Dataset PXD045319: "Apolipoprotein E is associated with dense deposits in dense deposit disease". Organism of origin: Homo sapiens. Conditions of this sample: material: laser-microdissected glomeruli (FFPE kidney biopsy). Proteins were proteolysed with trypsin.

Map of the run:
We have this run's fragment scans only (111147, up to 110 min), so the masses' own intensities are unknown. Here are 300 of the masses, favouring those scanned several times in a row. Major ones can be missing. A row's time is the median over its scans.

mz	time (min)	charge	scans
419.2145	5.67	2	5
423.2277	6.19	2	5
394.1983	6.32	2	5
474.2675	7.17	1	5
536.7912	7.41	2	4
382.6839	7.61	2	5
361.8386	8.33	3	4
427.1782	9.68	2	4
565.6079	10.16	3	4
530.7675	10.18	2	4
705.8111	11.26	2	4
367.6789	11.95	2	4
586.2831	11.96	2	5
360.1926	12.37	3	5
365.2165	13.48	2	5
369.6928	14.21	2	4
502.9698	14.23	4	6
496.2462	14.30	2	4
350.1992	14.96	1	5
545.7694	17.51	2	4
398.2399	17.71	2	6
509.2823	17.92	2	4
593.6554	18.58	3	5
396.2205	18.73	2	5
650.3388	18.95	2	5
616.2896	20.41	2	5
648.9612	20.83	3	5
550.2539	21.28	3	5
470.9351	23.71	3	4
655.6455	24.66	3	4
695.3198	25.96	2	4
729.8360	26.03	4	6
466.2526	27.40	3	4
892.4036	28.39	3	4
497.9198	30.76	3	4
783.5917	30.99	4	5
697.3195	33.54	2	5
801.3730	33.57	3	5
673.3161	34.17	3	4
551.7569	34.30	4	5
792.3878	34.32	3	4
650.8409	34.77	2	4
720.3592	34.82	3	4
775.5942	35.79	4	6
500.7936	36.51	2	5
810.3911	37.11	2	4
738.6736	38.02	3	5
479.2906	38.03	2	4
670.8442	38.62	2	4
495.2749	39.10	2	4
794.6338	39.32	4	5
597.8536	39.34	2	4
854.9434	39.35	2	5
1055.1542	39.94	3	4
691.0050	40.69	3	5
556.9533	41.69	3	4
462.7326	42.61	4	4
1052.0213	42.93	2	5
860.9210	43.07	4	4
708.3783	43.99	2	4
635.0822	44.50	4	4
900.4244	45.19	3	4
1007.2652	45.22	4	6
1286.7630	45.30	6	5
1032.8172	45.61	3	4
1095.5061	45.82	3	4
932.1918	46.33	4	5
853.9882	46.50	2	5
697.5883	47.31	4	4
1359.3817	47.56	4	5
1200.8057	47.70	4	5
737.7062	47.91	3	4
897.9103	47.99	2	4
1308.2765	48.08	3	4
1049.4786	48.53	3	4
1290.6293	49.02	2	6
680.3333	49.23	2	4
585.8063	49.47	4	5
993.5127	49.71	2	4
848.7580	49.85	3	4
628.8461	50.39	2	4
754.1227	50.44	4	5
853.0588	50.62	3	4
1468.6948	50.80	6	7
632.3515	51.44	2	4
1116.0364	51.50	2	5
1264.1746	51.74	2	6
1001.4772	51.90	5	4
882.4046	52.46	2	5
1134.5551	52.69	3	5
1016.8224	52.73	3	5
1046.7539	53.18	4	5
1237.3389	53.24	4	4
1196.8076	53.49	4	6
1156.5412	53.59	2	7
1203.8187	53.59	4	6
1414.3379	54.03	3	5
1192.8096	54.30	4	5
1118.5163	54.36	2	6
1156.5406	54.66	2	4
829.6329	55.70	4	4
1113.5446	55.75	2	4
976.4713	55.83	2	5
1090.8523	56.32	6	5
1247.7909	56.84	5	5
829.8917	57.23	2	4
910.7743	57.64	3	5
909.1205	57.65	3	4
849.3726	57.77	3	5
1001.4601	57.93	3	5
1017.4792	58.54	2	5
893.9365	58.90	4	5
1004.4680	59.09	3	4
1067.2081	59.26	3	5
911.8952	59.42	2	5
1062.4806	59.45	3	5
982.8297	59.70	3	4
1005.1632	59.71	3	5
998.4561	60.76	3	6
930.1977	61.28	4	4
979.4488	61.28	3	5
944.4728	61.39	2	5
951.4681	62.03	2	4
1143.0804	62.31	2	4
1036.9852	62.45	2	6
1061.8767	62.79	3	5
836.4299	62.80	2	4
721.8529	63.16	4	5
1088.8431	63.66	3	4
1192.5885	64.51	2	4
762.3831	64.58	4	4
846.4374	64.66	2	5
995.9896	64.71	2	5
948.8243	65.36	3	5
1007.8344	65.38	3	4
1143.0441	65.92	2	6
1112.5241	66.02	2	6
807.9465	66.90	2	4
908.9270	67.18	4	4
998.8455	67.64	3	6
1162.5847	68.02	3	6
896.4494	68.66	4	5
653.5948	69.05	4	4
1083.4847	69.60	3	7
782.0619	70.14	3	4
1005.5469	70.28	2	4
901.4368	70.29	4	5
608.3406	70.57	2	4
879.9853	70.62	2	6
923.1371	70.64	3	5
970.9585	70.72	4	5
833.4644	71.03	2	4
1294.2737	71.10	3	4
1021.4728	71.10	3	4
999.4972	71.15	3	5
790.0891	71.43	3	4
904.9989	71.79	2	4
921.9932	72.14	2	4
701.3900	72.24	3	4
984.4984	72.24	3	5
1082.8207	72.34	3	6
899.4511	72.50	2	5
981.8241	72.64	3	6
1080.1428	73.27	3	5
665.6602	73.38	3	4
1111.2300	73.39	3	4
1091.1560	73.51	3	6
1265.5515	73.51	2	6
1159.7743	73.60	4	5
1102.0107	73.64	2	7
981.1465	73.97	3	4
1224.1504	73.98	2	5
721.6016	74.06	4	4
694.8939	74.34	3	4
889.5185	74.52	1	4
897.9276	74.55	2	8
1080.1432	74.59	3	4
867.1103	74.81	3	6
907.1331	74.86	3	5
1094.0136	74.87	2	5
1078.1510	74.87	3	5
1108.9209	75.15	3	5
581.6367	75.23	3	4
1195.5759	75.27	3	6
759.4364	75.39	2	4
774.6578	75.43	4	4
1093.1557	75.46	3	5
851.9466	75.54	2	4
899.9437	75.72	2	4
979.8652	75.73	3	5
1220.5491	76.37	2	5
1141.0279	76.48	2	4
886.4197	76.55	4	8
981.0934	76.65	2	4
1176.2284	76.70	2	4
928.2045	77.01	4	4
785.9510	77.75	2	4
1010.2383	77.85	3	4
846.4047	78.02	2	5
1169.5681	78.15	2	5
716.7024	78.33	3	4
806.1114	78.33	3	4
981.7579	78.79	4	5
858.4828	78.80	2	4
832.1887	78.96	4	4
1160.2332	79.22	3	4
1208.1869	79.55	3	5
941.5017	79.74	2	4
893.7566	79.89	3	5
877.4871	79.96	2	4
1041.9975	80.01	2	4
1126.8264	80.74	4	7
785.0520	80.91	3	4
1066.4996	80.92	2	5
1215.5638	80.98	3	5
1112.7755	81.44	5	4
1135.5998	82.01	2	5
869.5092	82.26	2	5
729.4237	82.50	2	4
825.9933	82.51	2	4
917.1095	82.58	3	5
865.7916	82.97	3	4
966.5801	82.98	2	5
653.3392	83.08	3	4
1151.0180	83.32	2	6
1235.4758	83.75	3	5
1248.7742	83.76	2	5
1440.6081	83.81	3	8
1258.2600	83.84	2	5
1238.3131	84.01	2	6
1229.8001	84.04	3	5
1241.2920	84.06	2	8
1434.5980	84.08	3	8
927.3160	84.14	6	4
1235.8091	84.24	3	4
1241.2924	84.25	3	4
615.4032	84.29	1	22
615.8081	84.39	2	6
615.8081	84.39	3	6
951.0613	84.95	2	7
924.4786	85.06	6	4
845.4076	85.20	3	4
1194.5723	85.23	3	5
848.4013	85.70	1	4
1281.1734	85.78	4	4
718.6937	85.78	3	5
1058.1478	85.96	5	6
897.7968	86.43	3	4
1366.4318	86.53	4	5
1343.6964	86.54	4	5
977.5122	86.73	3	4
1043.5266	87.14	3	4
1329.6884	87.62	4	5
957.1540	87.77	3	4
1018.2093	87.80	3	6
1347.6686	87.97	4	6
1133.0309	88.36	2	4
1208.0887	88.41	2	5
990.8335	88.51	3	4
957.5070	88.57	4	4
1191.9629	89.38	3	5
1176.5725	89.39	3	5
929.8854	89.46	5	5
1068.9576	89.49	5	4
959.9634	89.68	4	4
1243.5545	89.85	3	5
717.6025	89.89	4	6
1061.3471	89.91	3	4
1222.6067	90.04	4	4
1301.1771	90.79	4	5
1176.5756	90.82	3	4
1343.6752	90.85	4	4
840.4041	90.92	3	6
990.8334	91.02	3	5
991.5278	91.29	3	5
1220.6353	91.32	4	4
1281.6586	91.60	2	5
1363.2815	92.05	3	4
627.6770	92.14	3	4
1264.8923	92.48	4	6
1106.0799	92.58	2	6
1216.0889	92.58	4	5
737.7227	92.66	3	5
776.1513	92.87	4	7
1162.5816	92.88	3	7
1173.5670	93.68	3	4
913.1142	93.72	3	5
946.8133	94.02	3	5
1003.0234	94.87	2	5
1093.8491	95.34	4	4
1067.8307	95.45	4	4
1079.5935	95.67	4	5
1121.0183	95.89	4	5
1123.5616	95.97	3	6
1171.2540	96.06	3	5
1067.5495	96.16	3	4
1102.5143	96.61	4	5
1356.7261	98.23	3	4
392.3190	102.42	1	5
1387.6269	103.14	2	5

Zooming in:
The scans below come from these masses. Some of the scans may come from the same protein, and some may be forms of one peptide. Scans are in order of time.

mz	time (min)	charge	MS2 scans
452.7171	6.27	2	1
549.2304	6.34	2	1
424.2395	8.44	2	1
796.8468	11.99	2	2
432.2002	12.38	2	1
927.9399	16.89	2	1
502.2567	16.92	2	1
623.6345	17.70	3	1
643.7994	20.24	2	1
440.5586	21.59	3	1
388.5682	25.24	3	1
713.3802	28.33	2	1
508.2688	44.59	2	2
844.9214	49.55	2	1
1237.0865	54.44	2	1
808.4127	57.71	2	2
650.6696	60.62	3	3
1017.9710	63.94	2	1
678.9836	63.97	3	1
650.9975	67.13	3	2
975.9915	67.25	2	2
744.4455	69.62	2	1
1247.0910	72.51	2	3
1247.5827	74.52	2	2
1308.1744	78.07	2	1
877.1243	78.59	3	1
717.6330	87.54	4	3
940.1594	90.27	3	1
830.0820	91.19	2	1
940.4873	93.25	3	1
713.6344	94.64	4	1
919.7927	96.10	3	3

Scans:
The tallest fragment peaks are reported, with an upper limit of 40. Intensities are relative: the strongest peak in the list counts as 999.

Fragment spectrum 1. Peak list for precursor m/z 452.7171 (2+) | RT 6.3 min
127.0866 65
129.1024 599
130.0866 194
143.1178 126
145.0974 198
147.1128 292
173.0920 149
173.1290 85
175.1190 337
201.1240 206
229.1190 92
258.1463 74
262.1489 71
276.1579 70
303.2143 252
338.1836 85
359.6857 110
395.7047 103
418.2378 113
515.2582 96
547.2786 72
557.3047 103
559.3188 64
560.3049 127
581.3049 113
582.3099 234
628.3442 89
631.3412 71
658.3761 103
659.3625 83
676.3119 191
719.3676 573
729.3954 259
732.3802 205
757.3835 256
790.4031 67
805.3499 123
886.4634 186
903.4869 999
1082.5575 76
Annotation: 147.1128 y1 +K, 276.1579 y2 +Q[+0.9840], 418.2378 y4 +AA, 547.2786 y5 +E, 676.3119 y6 +E, 805.3499 y7 +E, 229.1190 b2 +VE, 129.1024 y1-H2O, 130.0866 y1-NH3, 258.1463 y2-H2O, 201.1240 a2
Top hit: VEEEAAQ[+0.9840]K
Confidence in the match: 99%
From: Myosin-9 (MYH9, P35579)

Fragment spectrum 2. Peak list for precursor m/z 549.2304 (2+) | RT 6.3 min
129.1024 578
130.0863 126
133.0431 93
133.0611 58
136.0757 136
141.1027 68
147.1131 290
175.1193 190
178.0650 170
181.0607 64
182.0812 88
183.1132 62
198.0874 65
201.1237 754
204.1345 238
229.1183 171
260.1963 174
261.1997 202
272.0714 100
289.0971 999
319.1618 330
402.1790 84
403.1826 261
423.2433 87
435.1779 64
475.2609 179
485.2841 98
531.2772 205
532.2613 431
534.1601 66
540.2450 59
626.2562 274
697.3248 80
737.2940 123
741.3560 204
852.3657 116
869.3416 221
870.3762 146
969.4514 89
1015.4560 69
Annotation: 147.1131 y1 +K, 204.1345 y2 +G, 319.1618 y3 +D, 475.2609 y4 +R, 626.2562 y5 +C[+47.9847], 869.3416 y7 +DQ, 435.1779 y7++, 229.1183 b2 +DL, 129.1024 y1-H2O, 130.0863 y1-NH3, 737.2940 y6-NH3, 201.1237 a2
Top hit: DLDQC[+47.9847]RDGK
Confidence in the match: 90%
From: Protein S100-A10 (S100A10, P60903)

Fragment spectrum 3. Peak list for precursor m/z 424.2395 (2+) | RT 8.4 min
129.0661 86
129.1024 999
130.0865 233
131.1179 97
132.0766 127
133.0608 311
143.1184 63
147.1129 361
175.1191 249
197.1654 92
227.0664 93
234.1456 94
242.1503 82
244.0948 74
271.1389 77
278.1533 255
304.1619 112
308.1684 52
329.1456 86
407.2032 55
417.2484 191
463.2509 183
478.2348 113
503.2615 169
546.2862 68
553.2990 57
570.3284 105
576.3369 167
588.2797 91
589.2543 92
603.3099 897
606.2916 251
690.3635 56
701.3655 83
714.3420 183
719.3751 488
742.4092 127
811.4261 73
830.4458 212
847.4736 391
Annotation: 147.1129 y1 +K, 278.1533 y2 +M, 478.2348 y4 +AQ[+0.9840], 606.2916 y5 +Q, 719.3751 y6 +L, 570.3284 b5, 701.3655 b6 +M, 129.1024 y1-H2O, 130.0865 y1-NH3, 553.2990 b5-NH3, 847.4736 prec, 329.1456 QAQ[+0.9840] internal
Top hit: KLQAQ[+0.9840]MK
Confidence in the match: 98%
From: Myosin-9 (MYH9, P35579) (or a close relative)

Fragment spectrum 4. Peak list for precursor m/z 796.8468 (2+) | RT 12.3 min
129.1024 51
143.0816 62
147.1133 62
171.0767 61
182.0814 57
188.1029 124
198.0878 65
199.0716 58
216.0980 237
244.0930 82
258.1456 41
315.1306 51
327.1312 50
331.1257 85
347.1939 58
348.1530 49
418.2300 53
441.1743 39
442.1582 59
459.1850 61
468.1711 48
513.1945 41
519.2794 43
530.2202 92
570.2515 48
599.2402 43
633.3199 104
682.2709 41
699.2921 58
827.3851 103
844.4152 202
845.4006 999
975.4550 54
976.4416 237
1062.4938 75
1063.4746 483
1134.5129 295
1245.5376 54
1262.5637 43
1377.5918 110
Annotation: 147.1133 y1 +K, 347.1939 y3 +AQ[+0.9840], 418.2300 y4 +A, 519.2794 y5 +T, 633.3199 y6 +N, 845.4006 y8 +PD, 976.4416 y9 +M, 1063.4746 y10 +S, 1134.5129 y11 +A, 1262.5637 y12 +Q, 1377.5918 y13 +D, 216.0980 b2 +NT, 331.1257 b3 +D, 459.1850 b4 +Q, 530.2202 b5 +A, 129.1024 y1-H2O, 258.1456 y2-H2O, 827.3851 y8-H2O, 1245.5376 y12-NH3, 198.0878 b2-H2O, 199.0716 b2-NH3, 441.1743 b4-H2O, 442.1582 b4-NH3, 513.1945 b5-NH3, 599.2402 b6-H2O, 188.1029 a2, 143.0816 AA internal, 244.0930 DQ internal, 315.1306 DQA internal, 327.1312 PDN internal, 570.2515 PDNTAA internal
Top hit: NTDQASMPDNTAAQ[+0.9840]K
Confidence in the match: 98%
From: Myosin-9 (MYH9, P35579) (or a close relative)

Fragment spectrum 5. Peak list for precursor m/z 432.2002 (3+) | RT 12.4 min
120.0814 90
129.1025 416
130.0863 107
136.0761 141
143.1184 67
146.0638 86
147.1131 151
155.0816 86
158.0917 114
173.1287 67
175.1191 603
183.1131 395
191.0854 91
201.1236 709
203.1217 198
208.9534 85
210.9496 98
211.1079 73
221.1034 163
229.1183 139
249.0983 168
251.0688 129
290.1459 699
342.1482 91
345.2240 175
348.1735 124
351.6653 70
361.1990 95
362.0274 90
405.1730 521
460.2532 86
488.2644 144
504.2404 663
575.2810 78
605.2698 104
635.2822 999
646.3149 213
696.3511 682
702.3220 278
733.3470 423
Annotation: 175.1191 y1 +R, 361.1990 y2 +W, 605.2698 y4 +DE, 702.3220 y5 +P, 351.6653 y5++, 249.0983 b2 +[-17.0265]-QH, 158.0917 y1-NH3, 221.1034 a2
Top hit: [-17.0265]-QHESKPDEWR
Confidence in the match: 45%
From: a variant or close relative of Sorbin and SH3 domain-containing protein 1 (SORBS1, Q9BX66), if the peptide is right

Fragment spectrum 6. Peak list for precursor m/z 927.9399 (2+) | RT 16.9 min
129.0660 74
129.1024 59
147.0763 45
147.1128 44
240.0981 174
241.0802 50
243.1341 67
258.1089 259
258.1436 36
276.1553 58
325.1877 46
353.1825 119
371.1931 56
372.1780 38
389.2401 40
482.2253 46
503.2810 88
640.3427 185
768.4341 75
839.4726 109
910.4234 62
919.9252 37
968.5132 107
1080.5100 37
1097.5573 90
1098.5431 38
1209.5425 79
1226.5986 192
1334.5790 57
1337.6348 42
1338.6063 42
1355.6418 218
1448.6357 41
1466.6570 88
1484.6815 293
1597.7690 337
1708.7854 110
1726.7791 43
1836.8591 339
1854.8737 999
Annotation: 147.1128 y1 +K, 276.1553 y2 +E, 389.2401 y3 +L, 503.2810 y4 +N, 640.3427 y5 +H, 768.4341 y6 +K, 839.4726 y7 +A, 968.5132 y8 +E, 1097.5573 y9 +E, 1226.5986 y10 +E, 1355.6418 y11 +E, 1484.6815 y12 +E, 1597.7690 y13 +L, 258.1089 b2 +EQ, 371.1931 b3 +L, 1466.6570 b12, 1708.7854 b14 +LE, 129.1024 y1-H2O, 258.1436 y2-H2O, 1337.6348 y11-H2O, 1338.6063 y11-NH3, 240.0981 b2-H2O, 241.0802 b2-NH3, 353.1825 b3-H2O, 482.2253 b4-H2O, 1334.5790 b11-H2O, 1448.6357 b12-H2O, 1854.8737 prec, 243.1341 LE internal, 372.1780 LEE internal
Top hit: EQLEEEEEAKHNLEK
Confidence in the match: 99%
From: Myosin-9 (MYH9, P35579)

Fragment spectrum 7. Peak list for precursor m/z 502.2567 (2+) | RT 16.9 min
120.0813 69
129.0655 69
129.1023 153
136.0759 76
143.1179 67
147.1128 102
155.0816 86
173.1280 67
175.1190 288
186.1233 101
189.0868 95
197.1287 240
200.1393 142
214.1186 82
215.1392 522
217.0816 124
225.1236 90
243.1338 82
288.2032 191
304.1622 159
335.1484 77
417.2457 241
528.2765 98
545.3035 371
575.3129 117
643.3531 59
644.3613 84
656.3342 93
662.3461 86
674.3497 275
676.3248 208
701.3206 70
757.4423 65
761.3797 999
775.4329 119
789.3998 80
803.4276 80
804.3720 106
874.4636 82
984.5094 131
Annotation: 175.1190 y1 +R, 288.2032 y2 +I, 417.2457 y3 +E, 545.3035 y4 +Q, 674.3497 y5 +E, 874.4636 y7 +TV, 528.2765 y4-NH3, 656.3342 y5-H2O
Top hit: ETVEQEIR
Confidence in the match: 95%
From: Dynein axonemal heavy chain 2 (DNAH2, Q9P225)

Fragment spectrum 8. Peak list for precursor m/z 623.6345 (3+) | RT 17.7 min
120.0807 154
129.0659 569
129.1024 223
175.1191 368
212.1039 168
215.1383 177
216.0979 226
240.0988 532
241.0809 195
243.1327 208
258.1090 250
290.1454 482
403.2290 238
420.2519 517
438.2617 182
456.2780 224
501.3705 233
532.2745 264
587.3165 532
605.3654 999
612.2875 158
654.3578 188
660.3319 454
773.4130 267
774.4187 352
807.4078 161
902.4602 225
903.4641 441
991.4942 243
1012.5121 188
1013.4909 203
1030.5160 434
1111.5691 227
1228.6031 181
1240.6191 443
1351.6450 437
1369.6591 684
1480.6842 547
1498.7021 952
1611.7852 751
Annotation: 654.3578 y5, 1111.5691 y9, 1240.6191 y10 +E, 1369.6591 y11 +E, 1498.7021 y12 +E, 1611.7852 y13 +L, 258.1090 b2 +EQ, 129.1024 y1-H2O, 1351.6450 y11-H2O, 1480.6842 y12-H2O, 240.0988 b2-H2O, 241.0809 b2-NH3
Top hit: EQLEEEEEAKHNLE[+14.0157]K
Confidence in the match: 35%
From: Myosin-9 (MYH9, P35579), if the peptide is right

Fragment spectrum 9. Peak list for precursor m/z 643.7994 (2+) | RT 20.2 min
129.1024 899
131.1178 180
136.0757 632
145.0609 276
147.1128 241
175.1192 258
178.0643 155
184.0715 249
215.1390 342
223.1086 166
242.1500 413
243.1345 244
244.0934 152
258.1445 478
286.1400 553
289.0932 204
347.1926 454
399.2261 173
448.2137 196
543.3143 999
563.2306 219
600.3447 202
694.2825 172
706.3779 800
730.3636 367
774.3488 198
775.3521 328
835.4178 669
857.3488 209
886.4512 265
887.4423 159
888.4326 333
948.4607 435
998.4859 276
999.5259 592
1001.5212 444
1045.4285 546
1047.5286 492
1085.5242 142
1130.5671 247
Annotation: 147.1128 y1 +K, 347.1926 y3 +AE, 543.3143 y5 +PV, 706.3779 y6 +Y, 835.4178 y7 +E, 998.4859 y8 +Y, 1085.5242 y9 +S, 145.0609 b2 +GS, 129.1024 y1-H2O, 258.1445 y2-H2O, 184.0715 b3-H2O, 136.0757 immonium Y
Top hit: GSGSYEYPVAEK
Confidence in the match: 99%
From: Gap junction alpha-5 protein (GJA5, P36382)

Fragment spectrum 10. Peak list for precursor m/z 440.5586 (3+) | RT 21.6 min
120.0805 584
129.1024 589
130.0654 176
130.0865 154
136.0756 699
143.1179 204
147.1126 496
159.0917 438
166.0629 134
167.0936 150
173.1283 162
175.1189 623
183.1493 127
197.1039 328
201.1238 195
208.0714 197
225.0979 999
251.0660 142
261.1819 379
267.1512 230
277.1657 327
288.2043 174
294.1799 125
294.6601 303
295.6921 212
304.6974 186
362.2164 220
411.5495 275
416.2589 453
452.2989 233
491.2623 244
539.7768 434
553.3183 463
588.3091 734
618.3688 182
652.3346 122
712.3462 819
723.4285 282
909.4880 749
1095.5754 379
Annotation: 175.1189 y1 +R, 288.2043 y2 +L, 416.2589 y3 +Q, 553.3183 y4 +H, 277.1657 y4++, 723.4285 y6 +GL, 362.2164 y6++, 909.4880 y8 +GE, 1095.5754 y9 +W, 411.5495 y10+++ +H, 225.0979 b2 +SH, 539.7768 y9-NH3++, 197.1039 a2, 159.0917 immonium W
Top hit: SHWGEGLHQLR
Confidence in the match: 99%
From: EMI domain-containing protein 1 (EMID1, Q96A84)

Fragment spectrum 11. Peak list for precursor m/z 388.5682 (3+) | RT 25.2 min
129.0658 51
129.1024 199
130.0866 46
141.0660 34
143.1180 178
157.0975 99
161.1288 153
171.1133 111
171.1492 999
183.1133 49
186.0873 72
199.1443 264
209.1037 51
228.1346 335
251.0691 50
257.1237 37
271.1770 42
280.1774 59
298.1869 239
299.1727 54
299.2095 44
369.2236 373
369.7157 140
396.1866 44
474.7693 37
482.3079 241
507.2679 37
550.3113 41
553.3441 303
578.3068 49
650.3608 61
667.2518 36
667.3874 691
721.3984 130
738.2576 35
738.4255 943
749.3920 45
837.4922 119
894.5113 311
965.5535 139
Annotation: no assignments
Top hit: no confident match

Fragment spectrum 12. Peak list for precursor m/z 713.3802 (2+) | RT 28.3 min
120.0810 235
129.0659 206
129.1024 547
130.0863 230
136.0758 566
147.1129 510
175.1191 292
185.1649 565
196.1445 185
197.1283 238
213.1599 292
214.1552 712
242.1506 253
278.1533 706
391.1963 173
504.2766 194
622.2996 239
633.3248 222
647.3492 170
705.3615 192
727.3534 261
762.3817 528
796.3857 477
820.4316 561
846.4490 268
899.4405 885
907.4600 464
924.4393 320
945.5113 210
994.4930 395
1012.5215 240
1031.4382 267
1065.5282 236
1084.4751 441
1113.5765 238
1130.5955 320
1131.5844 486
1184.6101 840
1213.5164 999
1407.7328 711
Annotation: 147.1129 y1 +K, 278.1533 y2 +M, 762.3817 y7, 899.4405 y8 +H, 1012.5215 y9 +L, 1113.5765 y10 +T, 1184.6101 y11 +A, 242.1506 b2 +QI, 129.1024 y1-H2O, 130.0863 y1-NH3, 647.3492 b6-NH3, 846.4490 b8-NH3, 945.5113 b9-NH3, 1130.5955 b11-H2O, 1131.5844 b11-NH3, 214.1552 a2
Top hit: QIATLHAQVADMK
Confidence in the match: 99%
From: Myosin-9 (MYH9, P35579)

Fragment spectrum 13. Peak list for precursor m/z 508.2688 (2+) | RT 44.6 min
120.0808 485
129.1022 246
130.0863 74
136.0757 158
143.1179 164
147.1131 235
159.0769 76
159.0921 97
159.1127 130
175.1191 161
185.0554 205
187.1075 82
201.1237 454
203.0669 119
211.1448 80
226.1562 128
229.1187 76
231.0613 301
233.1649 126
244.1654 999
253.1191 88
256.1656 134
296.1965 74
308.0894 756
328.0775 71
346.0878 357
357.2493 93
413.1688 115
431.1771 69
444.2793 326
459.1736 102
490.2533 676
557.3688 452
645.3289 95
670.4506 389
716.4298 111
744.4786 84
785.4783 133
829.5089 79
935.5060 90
Annotation: 147.1131 y1 +K, 244.1654 y2 +P, 357.2493 y3 +L, 444.2793 y4 +S, 557.3688 y5 +I, 670.4506 y6 +L, 785.4783 y7 +D, 231.0613 b2 +DN[+0.9840], 346.0878 b3 +D, 459.1736 b4 +L, 129.1022 y1-H2O, 130.0863 y1-NH3, 226.1562 y2-H2O, 328.0775 b3-H2O, 203.0669 a2, 431.1771 a4, 201.1237 IS internal, 211.1448 LP internal, 229.1187 DL internal
Top hit: DN[+0.9840]DLISLPK
Confidence in the match: 98%
From: Ras suppressor protein 1 (RSU1, Q15404)

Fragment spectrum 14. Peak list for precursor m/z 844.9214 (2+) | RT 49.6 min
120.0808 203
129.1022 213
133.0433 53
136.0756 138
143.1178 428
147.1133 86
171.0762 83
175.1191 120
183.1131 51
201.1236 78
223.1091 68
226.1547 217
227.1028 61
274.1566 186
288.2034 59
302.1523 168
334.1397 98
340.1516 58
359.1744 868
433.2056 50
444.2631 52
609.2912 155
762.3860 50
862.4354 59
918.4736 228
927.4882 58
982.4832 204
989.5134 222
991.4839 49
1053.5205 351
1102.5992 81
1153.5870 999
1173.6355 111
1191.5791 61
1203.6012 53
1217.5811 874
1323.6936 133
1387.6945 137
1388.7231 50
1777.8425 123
Annotation: 175.1191 y1 +R, 288.2034 y2 +L, 862.4354 y7, 991.4839 y8 +E, 1217.5811 y10 +PE, 609.2912 y10++, 1387.6945 y12 +GI, 302.1523 b2 +[+57.0215]-IM, 359.1744 b3 +G, 927.4882 y8-CH4SO, 1153.5870 y10-CH4SO, 1323.6936 y12-CH4SO, 143.1178 a1, 274.1566 a2, 227.1028 PE internal
Top hit: [+57.0215]-IMGIPEEEQM[+15.9949]GLLR
Confidence in the match: 65%
From: Myosin-9 (MYH9, P35579), if the peptide is right

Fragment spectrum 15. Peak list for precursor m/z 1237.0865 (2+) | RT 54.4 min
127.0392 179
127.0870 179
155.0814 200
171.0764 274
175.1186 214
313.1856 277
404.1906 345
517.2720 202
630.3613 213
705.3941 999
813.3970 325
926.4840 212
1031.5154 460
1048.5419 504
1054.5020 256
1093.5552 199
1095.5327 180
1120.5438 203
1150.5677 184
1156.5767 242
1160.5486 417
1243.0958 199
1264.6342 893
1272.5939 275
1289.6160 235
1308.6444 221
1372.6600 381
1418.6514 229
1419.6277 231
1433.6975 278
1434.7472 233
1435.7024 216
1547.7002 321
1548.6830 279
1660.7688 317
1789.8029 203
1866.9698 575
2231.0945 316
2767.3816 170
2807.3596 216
Annotation: 175.1186 y1 +R, 404.1906 y3 +ND, 517.2720 y4 +I, 630.3613 y5 +L, 1031.5154 y9, 1160.5486 y10 +Q[+0.9840], 1289.6160 y11 +E, 1418.6514 y12 +E, 1547.7002 y13 +E, 1660.7688 y14 +L, 1789.8029 y15 +E, 313.1856 b3 +IAQ, 813.3970 b7, 926.4840 b8 +L, 1272.5939 y11-NH3
Top hit: IAQLEEELEEEQ[+0.9840]GNTELINDR
Confidence in the match: 99%
From: Myosin-9 (MYH9, P35579)

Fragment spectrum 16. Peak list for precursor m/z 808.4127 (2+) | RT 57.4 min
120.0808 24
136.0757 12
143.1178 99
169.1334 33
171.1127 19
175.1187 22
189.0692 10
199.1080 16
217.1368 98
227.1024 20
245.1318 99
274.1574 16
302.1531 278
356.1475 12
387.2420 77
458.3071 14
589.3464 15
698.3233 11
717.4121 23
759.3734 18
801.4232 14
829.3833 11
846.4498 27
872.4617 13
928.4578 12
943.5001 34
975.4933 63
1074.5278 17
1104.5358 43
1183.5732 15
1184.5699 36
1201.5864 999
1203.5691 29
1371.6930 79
Annotation: 175.1187 y1 +R, 458.3071 y4 +GLL, 589.3464 y5 +M, 717.4121 y6 +Q, 846.4498 y7 +E, 975.4933 y8 +E, 1104.5358 y9 +E, 1201.5864 y10 +P, 1371.6930 y12 +GI, 245.1318 b2 +IM, 302.1531 b3 +G, 1183.5732 y10-H2O, 1184.5699 y10-NH3, 217.1368 a2, 274.1574 a3, 143.1178 GI-CO internal, 171.1127 GI internal, 189.0692 MG internal, 199.1080 PE-CO internal, 227.1024 PE internal, 356.1475 PEE internal
Top hit: IMGIPEEEQMGLLR
Confidence in the match: 99%
From: Myosin-9 (MYH9, P35579)

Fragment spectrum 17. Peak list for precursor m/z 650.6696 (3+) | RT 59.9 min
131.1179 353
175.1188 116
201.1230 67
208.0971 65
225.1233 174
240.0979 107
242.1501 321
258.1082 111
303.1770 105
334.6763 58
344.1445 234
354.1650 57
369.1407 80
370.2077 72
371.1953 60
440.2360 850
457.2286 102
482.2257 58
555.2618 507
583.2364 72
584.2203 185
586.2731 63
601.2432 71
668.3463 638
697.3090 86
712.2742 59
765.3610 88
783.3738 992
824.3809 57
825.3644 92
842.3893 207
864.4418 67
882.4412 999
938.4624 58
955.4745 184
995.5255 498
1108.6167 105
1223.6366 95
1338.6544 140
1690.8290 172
Annotation: 175.1188 y1 +R, 303.1770 y2 +Q, 440.2360 y3 +H, 555.2618 y4 +D, 668.3463 y5 +L, 334.6763 y5++, 783.3738 y6 +D, 882.4412 y7 +V, 995.5255 y8 +L, 1108.6167 y9 +L, 1223.6366 y10 +D, 1338.6544 y11 +D, 242.1501 b2 +LQ, 370.2077 b3 +Q, 842.3893 b7, 955.4745 b8 +L, 765.3610 y6-H2O, 1690.8290 y14-H2O, 225.1233 b2-NH3, 482.2257 b4-NH3, 824.3809 b7-H2O, 825.3644 b7-NH3, 240.0979 QE-H2O internal, 258.1082 QE internal, 344.1445 LDD internal, 457.2286 LDDL internal
Top hit: LQQELDDLLVDLDHQR
Confidence in the match: 99%
From: Myosin-9 (MYH9, P35579)

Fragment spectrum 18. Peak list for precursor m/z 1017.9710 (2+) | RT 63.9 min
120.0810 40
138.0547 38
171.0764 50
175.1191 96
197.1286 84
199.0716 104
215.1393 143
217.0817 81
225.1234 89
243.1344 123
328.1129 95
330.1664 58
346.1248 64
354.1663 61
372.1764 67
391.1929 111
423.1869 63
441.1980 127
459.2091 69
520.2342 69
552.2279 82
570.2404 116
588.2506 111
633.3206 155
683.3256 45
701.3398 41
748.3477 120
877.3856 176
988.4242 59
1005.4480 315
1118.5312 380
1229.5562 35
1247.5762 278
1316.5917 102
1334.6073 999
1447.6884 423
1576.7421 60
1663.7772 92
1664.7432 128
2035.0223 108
Annotation: 175.1191 y1 +R, 391.1929 y3 +SE, 520.2342 y4 +E, 633.3206 y5 +L, 748.3477 y6 +D, 877.3856 y7 +E, 1005.4480 y8 +Q, 1118.5312 y9 +L, 1247.5762 y10 +E, 1334.6073 y11 +S, 1447.6884 y12 +I, 1576.7421 y13 +Q[+0.9840], 1663.7772 y14 +S, 243.1344 b2 +EL, 372.1764 b3 +E, 459.2091 b4 +S, 588.2506 b5 +Q[+0.9840], 701.3398 b6 +I, 988.4242 y8-NH3, 1229.5562 y10-H2O, 1316.5917 y11-H2O, 225.1234 b2-H2O, 354.1663 b3-H2O, 441.1980 b4-H2O, 570.2404 b5-H2O, 683.3256 b6-H2O, 215.1393 a2, 199.0716 ES-H2O internal, 217.0817 ES internal, 328.1129 ESQ[+0.9840]-H2O internal, 330.1664 LES internal, 346.1248 ESQ[+0.9840] internal
Top hit: ELESQ[+0.9840]ISELQEDLESER
Confidence in the match: 99%
From: Myosin-9 (MYH9, P35579)

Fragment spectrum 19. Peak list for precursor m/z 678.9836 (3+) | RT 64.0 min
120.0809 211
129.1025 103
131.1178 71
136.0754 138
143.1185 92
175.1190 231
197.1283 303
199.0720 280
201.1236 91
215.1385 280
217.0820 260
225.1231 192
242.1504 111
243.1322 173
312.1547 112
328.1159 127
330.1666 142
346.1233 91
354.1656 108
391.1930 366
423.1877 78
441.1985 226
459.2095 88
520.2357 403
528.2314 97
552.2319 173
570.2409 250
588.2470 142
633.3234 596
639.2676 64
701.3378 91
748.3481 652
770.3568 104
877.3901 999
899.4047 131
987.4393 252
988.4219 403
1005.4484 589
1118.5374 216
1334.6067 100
The same neutral mass as scan 18, in a different charge state and at about the same time. Recurring here: that scan's y3, y4, y5, y6, y7, y8, y9 and y11.
Annotation: 175.1190 y1 +R, 391.1930 y3 +SE, 520.2357 y4 +E, 633.3234 y5 +L, 748.3481 y6 +D, 877.3901 y7 +E, 1005.4484 y8 +Q, 1118.5374 y9 +L, 1334.6067 y11 +SE, 243.1322 b2 +EL, 459.2095 b4 +ES, 588.2470 b5 +Q[+0.9840], 701.3378 b6 +I, 987.4393 y8-H2O, 988.4219 y8-NH3, 225.1231 b2-H2O, 354.1656 b3-H2O, 441.1985 b4-H2O, 570.2409 b5-H2O, 770.3568 b7-H2O, 899.4047 b8-H2O, 215.1385 a2, 199.0720 ES-H2O internal, 201.1236 IS internal, 217.0820 ES internal, 242.1504 LQ internal, 312.1547 LES-H2O internal, 328.1159 ESQ[+0.9840]-H2O internal, 330.1666 LES internal, 346.1233 ESQ[+0.9840] internal
Top hit: ELESQ[+0.9840]ISELQEDLESER
Confidence in the match: 99%
From: Myosin-9 (MYH9, P35579)

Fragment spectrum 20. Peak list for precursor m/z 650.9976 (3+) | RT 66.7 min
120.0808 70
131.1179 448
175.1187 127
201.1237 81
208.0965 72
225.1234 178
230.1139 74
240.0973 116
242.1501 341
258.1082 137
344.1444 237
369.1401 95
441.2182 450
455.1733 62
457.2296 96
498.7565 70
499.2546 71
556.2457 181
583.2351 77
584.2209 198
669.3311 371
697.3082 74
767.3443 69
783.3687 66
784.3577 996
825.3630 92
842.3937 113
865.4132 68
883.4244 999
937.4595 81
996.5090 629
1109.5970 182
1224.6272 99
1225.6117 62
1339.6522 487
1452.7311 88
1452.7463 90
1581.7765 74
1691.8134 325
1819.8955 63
Relative to scan 17, the neutral mass is about 0.98 Da heavier. Recurring here: scan 17's b2, b7 and y1. Shifted by that mass: scan 17's y3 to 441.2182, y4 to 556.2457, y5 to 669.3311, y6 to 784.3577, y7 to 883.4244.
Annotation: 175.1187 y1 +R, 441.2182 y3 +HQ[+0.9840], 556.2457 y4 +D, 669.3311 y5 +L, 784.3577 y6 +D, 883.4244 y7 +V, 996.5090 y8 +L, 498.7565 y8++, 1109.5970 y9 +L, 1224.6272 y10 +D, 1339.6522 y11 +D, 1452.7311 y12 +L, 1581.7765 y13 +E, 242.1501 b2 +LQ, 499.2546 b4 +QE, 842.3937 b7 +LDD, 865.4132 y7-H2O, 1691.8134 y14-H2O, 1819.8955 y15-H2O, 225.1234 b2-NH3, 825.3630 b7-NH3, 937.4595 b8-H2O, 230.1139 QE-CO internal, 240.0973 QE-H2O internal, 258.1082 QE internal, 344.1444 LDD internal, 457.2296 LDDL internal
Top hit: LQQELDDLLVDLDHQ[+0.9840]R
Confidence in the match: 98%
From: Myosin-9 (MYH9, P35579)

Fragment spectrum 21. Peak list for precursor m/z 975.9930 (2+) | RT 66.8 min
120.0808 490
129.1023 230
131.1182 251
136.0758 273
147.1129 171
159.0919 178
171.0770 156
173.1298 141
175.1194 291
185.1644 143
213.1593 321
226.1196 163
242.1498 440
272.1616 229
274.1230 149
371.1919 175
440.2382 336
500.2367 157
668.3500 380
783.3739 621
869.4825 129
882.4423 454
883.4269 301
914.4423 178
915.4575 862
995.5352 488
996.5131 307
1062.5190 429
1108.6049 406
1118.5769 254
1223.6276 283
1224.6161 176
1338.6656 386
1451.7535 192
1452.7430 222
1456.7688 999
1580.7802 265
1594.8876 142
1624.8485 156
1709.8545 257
Against scan 17, this peptide measures about 0.98 Da heavier. Shared peaks include that scan's y3, y5, y6, y7, y8, y9, y10 and y11. Moved by the same mass: scan 17's b3 to 371.1919.
Annotation: 175.1194 y1 +R, 440.2382 y3 +HQ, 668.3500 y5 +LD, 783.3739 y6 +D, 882.4423 y7 +V, 995.5352 y8 +L, 1108.6049 y9 +L, 1223.6276 y10 +D, 1338.6656 y11 +D, 1451.7535 y12 +L, 1580.7802 y13 +E, 1709.8545 y14 +Q[+0.9840], 242.1498 b2 +LQ, 371.1919 b3 +Q[+0.9840], 500.2367 b4 +E, 185.1644 LV-CO internal, 213.1593 LV internal
Top hit: LQQ[+0.9840]ELDDLLVDLDHQR
Confidence in the match: 99%
From: Myosin-9 (MYH9, P35579)

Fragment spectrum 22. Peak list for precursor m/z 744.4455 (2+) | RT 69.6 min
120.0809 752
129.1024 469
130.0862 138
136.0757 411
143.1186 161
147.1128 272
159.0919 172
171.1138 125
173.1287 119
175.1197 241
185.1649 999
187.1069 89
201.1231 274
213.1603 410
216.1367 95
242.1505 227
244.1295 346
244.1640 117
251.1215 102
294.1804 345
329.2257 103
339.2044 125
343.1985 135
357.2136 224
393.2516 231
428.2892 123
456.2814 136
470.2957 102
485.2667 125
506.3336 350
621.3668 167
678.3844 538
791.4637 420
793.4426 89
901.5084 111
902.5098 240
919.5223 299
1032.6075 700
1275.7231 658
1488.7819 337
Annotation: 147.1128 y1 +K, 294.1804 y2 +F, 393.2516 y3 +V, 506.3336 y4 +I, 621.3668 y5 +N[+0.9840], 678.3844 y6 +G, 791.4637 y7 +L, 919.5223 y8 +Q, 1032.6075 y9 +L, 1275.7231 y12 +SGV, 213.1603 b2 +VI, 357.2136 b4 +SG, 456.2814 b5 +V, 129.1024 y1-H2O, 130.0862 y1-NH3, 902.5098 y8-NH3, 339.2044 b4-H2O, 185.1649 a2, 428.2892 a5, 143.1186 LG-CO internal, 171.1138 LG internal, 173.1287 IS-CO internal, 201.1231 IS internal, 242.1505 LQ internal, 244.1295 SGV internal, 120.0809 immonium F
Top hit: VISGVLQLGN[+0.9840]IVFK
Confidence in the match: 99%
From: Myosin-9 (MYH9, P35579)

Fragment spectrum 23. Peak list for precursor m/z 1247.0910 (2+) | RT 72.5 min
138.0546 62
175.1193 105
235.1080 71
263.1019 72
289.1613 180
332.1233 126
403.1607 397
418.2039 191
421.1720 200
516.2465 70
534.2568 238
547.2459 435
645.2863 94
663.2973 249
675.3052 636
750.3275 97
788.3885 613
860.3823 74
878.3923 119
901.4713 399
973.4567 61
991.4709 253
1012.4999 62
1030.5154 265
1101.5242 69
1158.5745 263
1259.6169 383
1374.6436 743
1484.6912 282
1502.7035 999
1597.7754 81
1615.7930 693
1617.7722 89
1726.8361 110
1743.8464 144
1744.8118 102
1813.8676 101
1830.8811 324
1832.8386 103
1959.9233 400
Annotation: 175.1193 y1 +R, 289.1613 y2 +N, 418.2039 y3 +E, 547.2459 y4 +E, 675.3052 y5 +Q, 788.3885 y6 +L, 901.4713 y7 +L, 1030.5154 y8 +E, 1158.5745 y9 +Q, 1259.6169 y10 +T, 1374.6436 y11 +D, 1502.7035 y12 +Q, 1615.7930 y13 +L, 1743.8464 y14 +Q, 1830.8811 y15 +S, 1959.9233 y16 +E, 263.1019 b2 +DF, 421.1720 b4 +SA, 534.2568 b5 +L, 663.2973 b6 +E, 750.3275 b7 +S, 878.3923 b8 +Q, 991.4709 b9 +L, 1012.4999 y8-H2O, 1484.6912 y12-H2O, 1597.7754 y13-H2O, 1726.8361 y14-NH3, 1813.8676 y15-NH3, 332.1233 b3-H2O, 403.1607 b4-H2O, 516.2465 b5-H2O, 645.2863 b6-H2O, 860.3823 b8-H2O, 973.4567 b9-H2O, 1101.5242 b10-H2O, 235.1080 a2
Top hit: DFSALESQLQDTQELLQEENR
Confidence in the match: 99%
From: Myosin-9 (MYH9, P35579)

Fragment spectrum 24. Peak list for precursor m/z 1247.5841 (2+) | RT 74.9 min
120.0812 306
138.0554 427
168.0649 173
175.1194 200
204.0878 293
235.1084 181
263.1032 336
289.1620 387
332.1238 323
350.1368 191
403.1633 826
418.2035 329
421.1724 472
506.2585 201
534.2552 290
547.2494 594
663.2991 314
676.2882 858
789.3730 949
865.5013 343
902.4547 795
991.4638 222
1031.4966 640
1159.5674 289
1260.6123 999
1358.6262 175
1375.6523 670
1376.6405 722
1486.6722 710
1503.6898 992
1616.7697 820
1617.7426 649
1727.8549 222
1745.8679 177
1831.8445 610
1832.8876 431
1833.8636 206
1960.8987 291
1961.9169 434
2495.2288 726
Against scan 23, this peptide measures about 0.99 Da heavier. Shared peaks include scan 23's b4, b5, b6, b9, y1, y2, y3 and y4. Shifted by that mass: scan 23's y5 to 676.2882, y6 to 789.3730, y7 to 902.4547, y8 to 1031.4966, y9 to 1159.5674.
Annotation: 175.1194 y1 +R, 289.1620 y2 +N, 418.2035 y3 +E, 547.2494 y4 +E, 676.2882 y5 +Q[+0.9840], 789.3730 y6 +L, 902.4547 y7 +L, 1031.4966 y8 +E, 1159.5674 y9 +Q, 1260.6123 y10 +T, 1375.6523 y11 +D, 1503.6898 y12 +Q, 1616.7697 y13 +L, 1831.8445 y15 +SQ, 1960.8987 y16 +E, 263.1032 b2 +DF, 350.1368 b3 +S, 421.1724 b4 +A, 534.2552 b5 +L, 663.2991 b6 +E, 991.4638 b9 +SQL, 1358.6262 y11-NH3, 1486.6722 y12-NH3, 332.1238 b3-H2O, 403.1633 b4-H2O, 235.1084 a2, 506.2585 a5, 120.0812 immonium F, 1961.9169 y16 isotope
Top hit: DFSALESQLQDTQELLQ[+0.9840]EENR
Confidence in the match: 99%
From: Myosin-9 (MYH9, P35579)

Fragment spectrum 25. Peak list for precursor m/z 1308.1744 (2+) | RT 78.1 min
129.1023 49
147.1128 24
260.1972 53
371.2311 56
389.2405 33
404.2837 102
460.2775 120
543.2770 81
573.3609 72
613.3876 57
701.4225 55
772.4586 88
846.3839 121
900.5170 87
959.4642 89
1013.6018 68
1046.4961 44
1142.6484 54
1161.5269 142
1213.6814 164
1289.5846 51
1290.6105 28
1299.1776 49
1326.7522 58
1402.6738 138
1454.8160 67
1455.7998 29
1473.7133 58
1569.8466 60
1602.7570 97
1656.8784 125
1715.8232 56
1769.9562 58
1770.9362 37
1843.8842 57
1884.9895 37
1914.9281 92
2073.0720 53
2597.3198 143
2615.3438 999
Annotation: 147.1128 y1 +K, 260.1972 y2 +L, 389.2405 y3 +E, 460.2775 y4 +A, 573.3609 y5 +I, 701.4225 y6 +Q, 772.4586 y7 +A, 900.5170 y8 +Q, 1013.6018 y9 +L, 1142.6484 y10 +E, 1213.6814 y11 +A, 1326.7522 y12 +I, 1454.8160 y13 +Q, 1569.8466 y14 +D, 1656.8784 y15 +S, 1769.9562 y16 +L, 1884.9895 y17 +D, 2073.0720 y19 +ST, 371.2311 b3 +KLE, 543.2770 b5 +GD, 846.3839 b8 +STD, 959.4642 b9 +L, 1046.4961 b10 +S, 1161.5269 b11 +D, 1289.5846 b12 +Q, 1402.6738 b13 +I, 1473.7133 b14 +A, 1602.7570 b15 +E, 1715.8232 b16 +L, 1843.8842 b17 +Q, 1914.9281 b18 +A, 129.1023 y1-H2O, 1299.1776 prec-H2O++, 2615.3438 prec
Top hit: KLEGDSTDLSDQIAELQAQIAELK
Confidence in the match: 99%
From: Myosin-9 (MYH9, P35579)

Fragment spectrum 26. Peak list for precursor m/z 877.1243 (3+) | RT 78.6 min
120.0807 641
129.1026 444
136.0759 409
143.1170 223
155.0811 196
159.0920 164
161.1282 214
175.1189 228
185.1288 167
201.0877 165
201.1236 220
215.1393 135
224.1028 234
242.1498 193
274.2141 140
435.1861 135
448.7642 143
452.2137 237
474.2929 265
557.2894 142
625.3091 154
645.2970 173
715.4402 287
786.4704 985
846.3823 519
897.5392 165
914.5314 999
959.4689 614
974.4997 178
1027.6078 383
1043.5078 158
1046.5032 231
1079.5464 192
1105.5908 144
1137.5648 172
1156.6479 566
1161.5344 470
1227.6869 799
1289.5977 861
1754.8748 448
Annotation: no assignments
Top hit: none found

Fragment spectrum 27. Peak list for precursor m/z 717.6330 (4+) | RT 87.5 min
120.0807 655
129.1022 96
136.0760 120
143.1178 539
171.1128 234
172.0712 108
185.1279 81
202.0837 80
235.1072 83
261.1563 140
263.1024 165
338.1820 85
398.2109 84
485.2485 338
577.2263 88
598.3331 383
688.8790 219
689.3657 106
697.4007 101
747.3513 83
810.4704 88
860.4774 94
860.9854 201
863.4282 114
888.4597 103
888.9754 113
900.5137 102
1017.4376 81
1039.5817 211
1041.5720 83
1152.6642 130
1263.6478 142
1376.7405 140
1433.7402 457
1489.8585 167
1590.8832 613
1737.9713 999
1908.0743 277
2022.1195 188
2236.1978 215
Annotation: 261.1563 y2 +NK, 398.2109 y3 +H, 485.2485 y4 +S, 598.3331 y5 +L, 697.4007 y6 +V, 810.4704 y7 +L, 1039.5817 y9 +TQ, 1152.6642 y10 +I, 1376.7405 y12 +SH, 688.8790 y12++, 1489.8585 y13 +L, 1590.8832 y14 +T, 1737.9713 y15 +F, 1908.0743 y17 +GL, 2022.1195 y18 +N, 2236.1978 y20 +DV, 171.1128 b2 +GI, 129.1022 y1-H2O, 860.4774 y15-H2O++, 860.9854 y15-NH3++, 143.1178 a2, 172.0712 NG internal, 202.0837 SN internal, 338.1820 LSH internal, 120.0807 immonium F
Top hit: GISNM[+15.9949]LDVNGLFTLSHITQLVLSHNK
Confidence in the match: 99%
From: Ras suppressor protein 1 (RSU1, Q15404)

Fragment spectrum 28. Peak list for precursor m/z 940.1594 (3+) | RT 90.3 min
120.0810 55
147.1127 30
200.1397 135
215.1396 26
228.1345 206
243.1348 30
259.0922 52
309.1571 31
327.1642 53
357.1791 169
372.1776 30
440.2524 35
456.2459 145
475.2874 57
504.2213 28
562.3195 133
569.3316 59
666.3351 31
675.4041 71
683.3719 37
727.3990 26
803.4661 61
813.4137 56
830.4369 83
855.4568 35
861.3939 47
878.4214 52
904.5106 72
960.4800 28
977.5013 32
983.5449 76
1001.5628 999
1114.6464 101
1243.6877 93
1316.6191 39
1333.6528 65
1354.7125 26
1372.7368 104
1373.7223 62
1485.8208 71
Annotation: 147.1127 y1 +K, 475.2874 y4 +SLQ, 562.3195 y5 +S, 675.4041 y6 +I, 803.4661 y7 +Q, 904.5106 y8 +T, 1001.5628 y9 +P, 1114.6464 y10 +L, 1243.6877 y11 +E, 1372.7368 y12 +E, 1485.8208 y13 +I, 228.1345 b2 +NL, 357.1791 b3 +E, 456.2459 b4 +V, 569.3316 b5 +L, 683.3719 b6 +N, 830.4369 b7 +F, 977.5013 b8 +F, 1333.6528 b11 +NNQ, 983.5449 y9-H2O, 1354.7125 y12-H2O, 855.4568 y15-H2O++, 813.4137 b7-NH3, 960.4800 b8-NH3, 1316.6191 b11-NH3, 200.1397 a2, 215.1396 LE-CO internal, 243.1348 LE internal, 259.0922 EE internal, 309.1571 PTQ-H2O internal, 327.1642 PTQ internal, 372.1776 IEE internal, 440.2524 LPTQ internal, 504.2213 FNNQ internal, 120.0810 immonium F
Top hit: NLEVLNFFNNQIEELPTQISSLQK
Confidence in the match: 99%
From: Ras suppressor protein 1 (RSU1, Q15404)

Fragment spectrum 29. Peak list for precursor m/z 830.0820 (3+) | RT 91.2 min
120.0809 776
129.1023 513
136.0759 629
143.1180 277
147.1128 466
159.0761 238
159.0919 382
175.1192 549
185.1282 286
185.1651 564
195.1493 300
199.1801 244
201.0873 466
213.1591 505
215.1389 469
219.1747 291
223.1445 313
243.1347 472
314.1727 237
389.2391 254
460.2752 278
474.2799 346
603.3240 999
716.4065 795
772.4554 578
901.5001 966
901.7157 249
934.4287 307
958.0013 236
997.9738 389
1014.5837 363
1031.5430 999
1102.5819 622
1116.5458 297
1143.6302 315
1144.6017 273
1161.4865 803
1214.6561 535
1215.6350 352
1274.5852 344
Relative to scan 25, the neutral mass is about 127.11 Da lighter. Recurring here: that scan's y1, y3, y4 and y7.
Annotation: 147.1128 y1 +K, 389.2391 y3 +EL, 460.2752 y4 +A, 772.4554 y7 +AQI, 901.5001 y8 +Q[+0.9840], 1014.5837 y9 +L, 1143.6302 y10 +E, 1214.6561 y11 +A, 243.1347 b2 +LE, 1161.4865 b11, 1274.5852 b12 +I, 129.1023 y1-H2O, 215.1389 a2, 314.1727 IAE internal
Top hit: LEGDSTDLSDQIAELQ[+0.9840]AQIAELK
Confidence in the match: 90%
From: Myosin-9 (MYH9, P35579)

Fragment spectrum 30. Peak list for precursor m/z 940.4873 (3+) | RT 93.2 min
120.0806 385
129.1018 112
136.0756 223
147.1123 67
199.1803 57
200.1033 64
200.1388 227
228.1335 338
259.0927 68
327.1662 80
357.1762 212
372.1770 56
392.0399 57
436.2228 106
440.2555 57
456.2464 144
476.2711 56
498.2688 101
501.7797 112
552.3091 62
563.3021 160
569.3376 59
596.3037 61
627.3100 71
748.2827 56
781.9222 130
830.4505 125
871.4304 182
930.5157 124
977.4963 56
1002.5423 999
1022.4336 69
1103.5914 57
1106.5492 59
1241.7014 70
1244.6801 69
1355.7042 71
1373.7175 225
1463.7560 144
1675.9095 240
Compared with scan 28, the neutral mass is about 0.98 Da heavier. Recurring here: scan 28's b2, b3, b4, b5, b7, b8 and y1. Moved by the same mass: that scan's y4 to 476.2711, y5 to 563.3021, y9 to 1002.5423, y11 to 1244.6801, y12 to 1373.7175.
Annotation: 147.1123 y1 +K, 476.2711 y4 +SLQ[+0.9840], 563.3021 y5 +S, 1002.5423 y9, 501.7797 y9++, 1244.6801 y11 +EL, 1373.7175 y12 +E, 228.1335 b2 +NL, 357.1762 b3 +E, 456.2464 b4 +V, 569.3376 b5 +L, 830.4505 b7 +NF, 977.4963 b8 +F, 129.1018 y1-H2O, 1355.7042 y12-H2O, 552.3091 b5-NH3, 200.1388 a2, 259.0927 EE internal, 327.1662 PTQ internal, 372.1770 IEE internal, 120.0806 immonium F
Top hit: NLEVLNFFNNQIEELPTQISSLQ[+0.9840]K
Confidence in the match: 95%
From: Ras suppressor protein 1 (RSU1, Q15404)

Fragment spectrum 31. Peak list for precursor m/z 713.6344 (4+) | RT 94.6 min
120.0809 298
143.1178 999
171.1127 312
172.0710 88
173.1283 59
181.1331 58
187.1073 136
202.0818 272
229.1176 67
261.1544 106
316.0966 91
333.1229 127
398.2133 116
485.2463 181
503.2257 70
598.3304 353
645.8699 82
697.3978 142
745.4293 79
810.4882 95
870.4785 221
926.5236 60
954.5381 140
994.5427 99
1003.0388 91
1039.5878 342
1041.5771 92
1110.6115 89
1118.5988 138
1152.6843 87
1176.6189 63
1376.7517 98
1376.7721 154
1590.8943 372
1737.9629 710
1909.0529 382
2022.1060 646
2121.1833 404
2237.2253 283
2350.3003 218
Compared with scan 27, the neutral mass is about 15.99 Da lighter. Shared peaks include that scan's y5, y6, y7, y9, y10, y14, y15 and y18.
Annotation: 261.1544 y2 +NK, 398.2133 y3 +H, 485.2463 y4 +S, 598.3304 y5 +L, 697.3978 y6 +V, 810.4882 y7 +L, 1039.5878 y9 +TQ, 1152.6843 y10 +I, 1376.7721 y12 +SH, 745.4293 y13++ +L, 1590.8943 y14 +T, 1737.9629 y15 +F, 954.5381 y17++ +GL, 2022.1060 y18 +N, 2121.1833 y19 +V, 1118.5988 y20++ +D, 171.1127 b2 +GI, 503.2257 b5 +SNM, 1003.0388 y18-NH3++, 143.1178 a2, 172.0710 NG internal, 202.0818 SN internal, 229.1176 LD internal, 333.1229 SNM internal, 120.0809 immonium F
Top hit: GISNMLDVNGLFTLSHITQLVLSHNK
Confidence in the match: 99%
From: Ras suppressor protein 1 (RSU1, Q15404)

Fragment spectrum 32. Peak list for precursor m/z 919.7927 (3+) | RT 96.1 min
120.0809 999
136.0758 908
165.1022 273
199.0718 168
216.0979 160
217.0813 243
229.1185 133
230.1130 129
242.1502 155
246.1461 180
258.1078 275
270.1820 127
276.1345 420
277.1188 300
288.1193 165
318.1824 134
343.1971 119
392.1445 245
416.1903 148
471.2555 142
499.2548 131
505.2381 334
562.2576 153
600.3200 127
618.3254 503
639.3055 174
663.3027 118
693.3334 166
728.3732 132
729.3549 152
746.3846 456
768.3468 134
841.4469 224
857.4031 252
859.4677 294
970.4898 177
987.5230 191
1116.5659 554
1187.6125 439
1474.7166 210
Annotation: 246.1461 y2 +NL, 276.1345 b2 +FQ, 505.2381 b5 +SAA, 618.3254 b6 +I, 746.3846 b8 +GA, 859.4677 b9 +L, 987.5230 b10 +Q, 1116.5659 b11 +E, 1187.6125 b12 +A, 1474.7166 b15 +SEA, 229.1185 y2-NH3, 416.1903 b4-H2O, 600.3200 b6-H2O, 728.3732 b8-H2O, 729.3549 b8-NH3, 841.4469 b9-H2O, 970.4898 b10-NH3, 199.0718 SE-H2O internal, 216.0979 QS internal, 217.0813 SE internal, 230.1130 SAA internal, 242.1502 LQ internal, 258.1078 QE internal, 270.1820 LVG internal, 277.1188 FE internal, 288.1193 EAS internal, 318.1824 GLF internal, 343.1971 SAAI internal, 392.1445 FED internal, 120.0809 immonium F, 136.0758 immonium Y
Top hit: FQSAAIGALQEASEAYLVGLFEDTNL
Confidence in the match: 90%
From: Histone H3.3 (H3-3A, P84243)

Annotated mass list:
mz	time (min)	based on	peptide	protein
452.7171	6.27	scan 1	VEEEAAQ[+0.9840]K	MYH9
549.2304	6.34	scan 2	DLDQC[+47.9847]RDGK	S100A10
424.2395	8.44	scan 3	KLQAQ[+0.9840]MK	MYH9 (or a close relative)
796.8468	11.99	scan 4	NTDQASMPDNTAAQ[+0.9840]K	MYH9 (or a close relative)
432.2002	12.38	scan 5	[-17.0265]-QHESKPDEWR (only a guess)	a variant or close relative of SORBS1, if the peptide is right
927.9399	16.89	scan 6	EQLEEEEEAKHNLEK	MYH9
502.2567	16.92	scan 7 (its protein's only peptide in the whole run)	ETVEQEIR	DNAH2 (rests on one peptide)
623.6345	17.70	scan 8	EQLEEEEEAKHNLE[+14.0157]K (only a guess)	MYH9, if the peptide is right
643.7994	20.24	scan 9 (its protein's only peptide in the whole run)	GSGSYEYPVAEK	GJA5 (rests on one peptide)
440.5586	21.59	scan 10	SHWGEGLHQLR	EMID1
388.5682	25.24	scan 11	no label	-
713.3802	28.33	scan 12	QIATLHAQVADMK	MYH9
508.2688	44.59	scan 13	DN[+0.9840]DLISLPK	RSU1
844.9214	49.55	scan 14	[+57.0215]-IMGIPEEEQM[+15.9949]GLLR (uncertain)	MYH9, if the peptide is right
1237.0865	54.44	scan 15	IAQLEEELEEEQ[+0.9840]GNTELINDR	MYH9
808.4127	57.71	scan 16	IMGIPEEEQMGLLR	MYH9
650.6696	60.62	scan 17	LQQELDDLLVDLDHQR	MYH9
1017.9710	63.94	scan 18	ELESQ[+0.9840]ISELQEDLESER	MYH9
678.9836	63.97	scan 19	ELESQ[+0.9840]ISELQEDLESER	MYH9
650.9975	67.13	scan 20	LQQELDDLLVDLDHQ[+0.9840]R	MYH9
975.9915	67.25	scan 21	LQQ[+0.9840]ELDDLLVDLDHQR	MYH9
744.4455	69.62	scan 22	VISGVLQLGN[+0.9840]IVFK	MYH9
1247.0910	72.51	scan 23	DFSALESQLQDTQELLQEENR	MYH9
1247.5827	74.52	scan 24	DFSALESQLQDTQELLQ[+0.9840]EENR	MYH9
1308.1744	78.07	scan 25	KLEGDSTDLSDQIAELQAQIAELK	MYH9
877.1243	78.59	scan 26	no label	-
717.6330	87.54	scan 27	GISNM[+15.9949]LDVNGLFTLSHITQLVLSHNK	RSU1
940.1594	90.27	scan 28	NLEVLNFFNNQIEELPTQISSLQK	RSU1
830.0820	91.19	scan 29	LEGDSTDLSDQIAELQ[+0.9840]AQIAELK	MYH9
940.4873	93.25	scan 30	NLEVLNFFNNQIEELPTQISSLQ[+0.9840]K	RSU1
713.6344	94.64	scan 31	GISNMLDVNGLFTLSHITQLVLSHNK	RSU1
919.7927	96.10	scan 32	FQSAAIGALQEASEAYLVGLFEDTNL	H3-3A

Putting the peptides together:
- Scans 1, 3, 4, 6, 12, 15, 16, 17, 18, 19, 20, 21, 22, 23, 24, 25 and 29: 13 peptides of Myosin-9 (MYH9, P35579). These scans cover residues 328-355, 359-373, 1052-1075, 1092-1099, 1108-1124, 1302-1322, 1343-1370, 1418-1433, 1642-1648 and 1731-1751 of its 1960 residues. 2 of the peptides could also come from a close relative. Scans 8 and 14 may belong here too.
- Scans 13, 27, 28, 30 and 31: 3 peptides of Ras suppressor protein 1 (RSU1, Q15404). These scans cover residues 26-51, 64-87 and 166-174 of its 277 residues.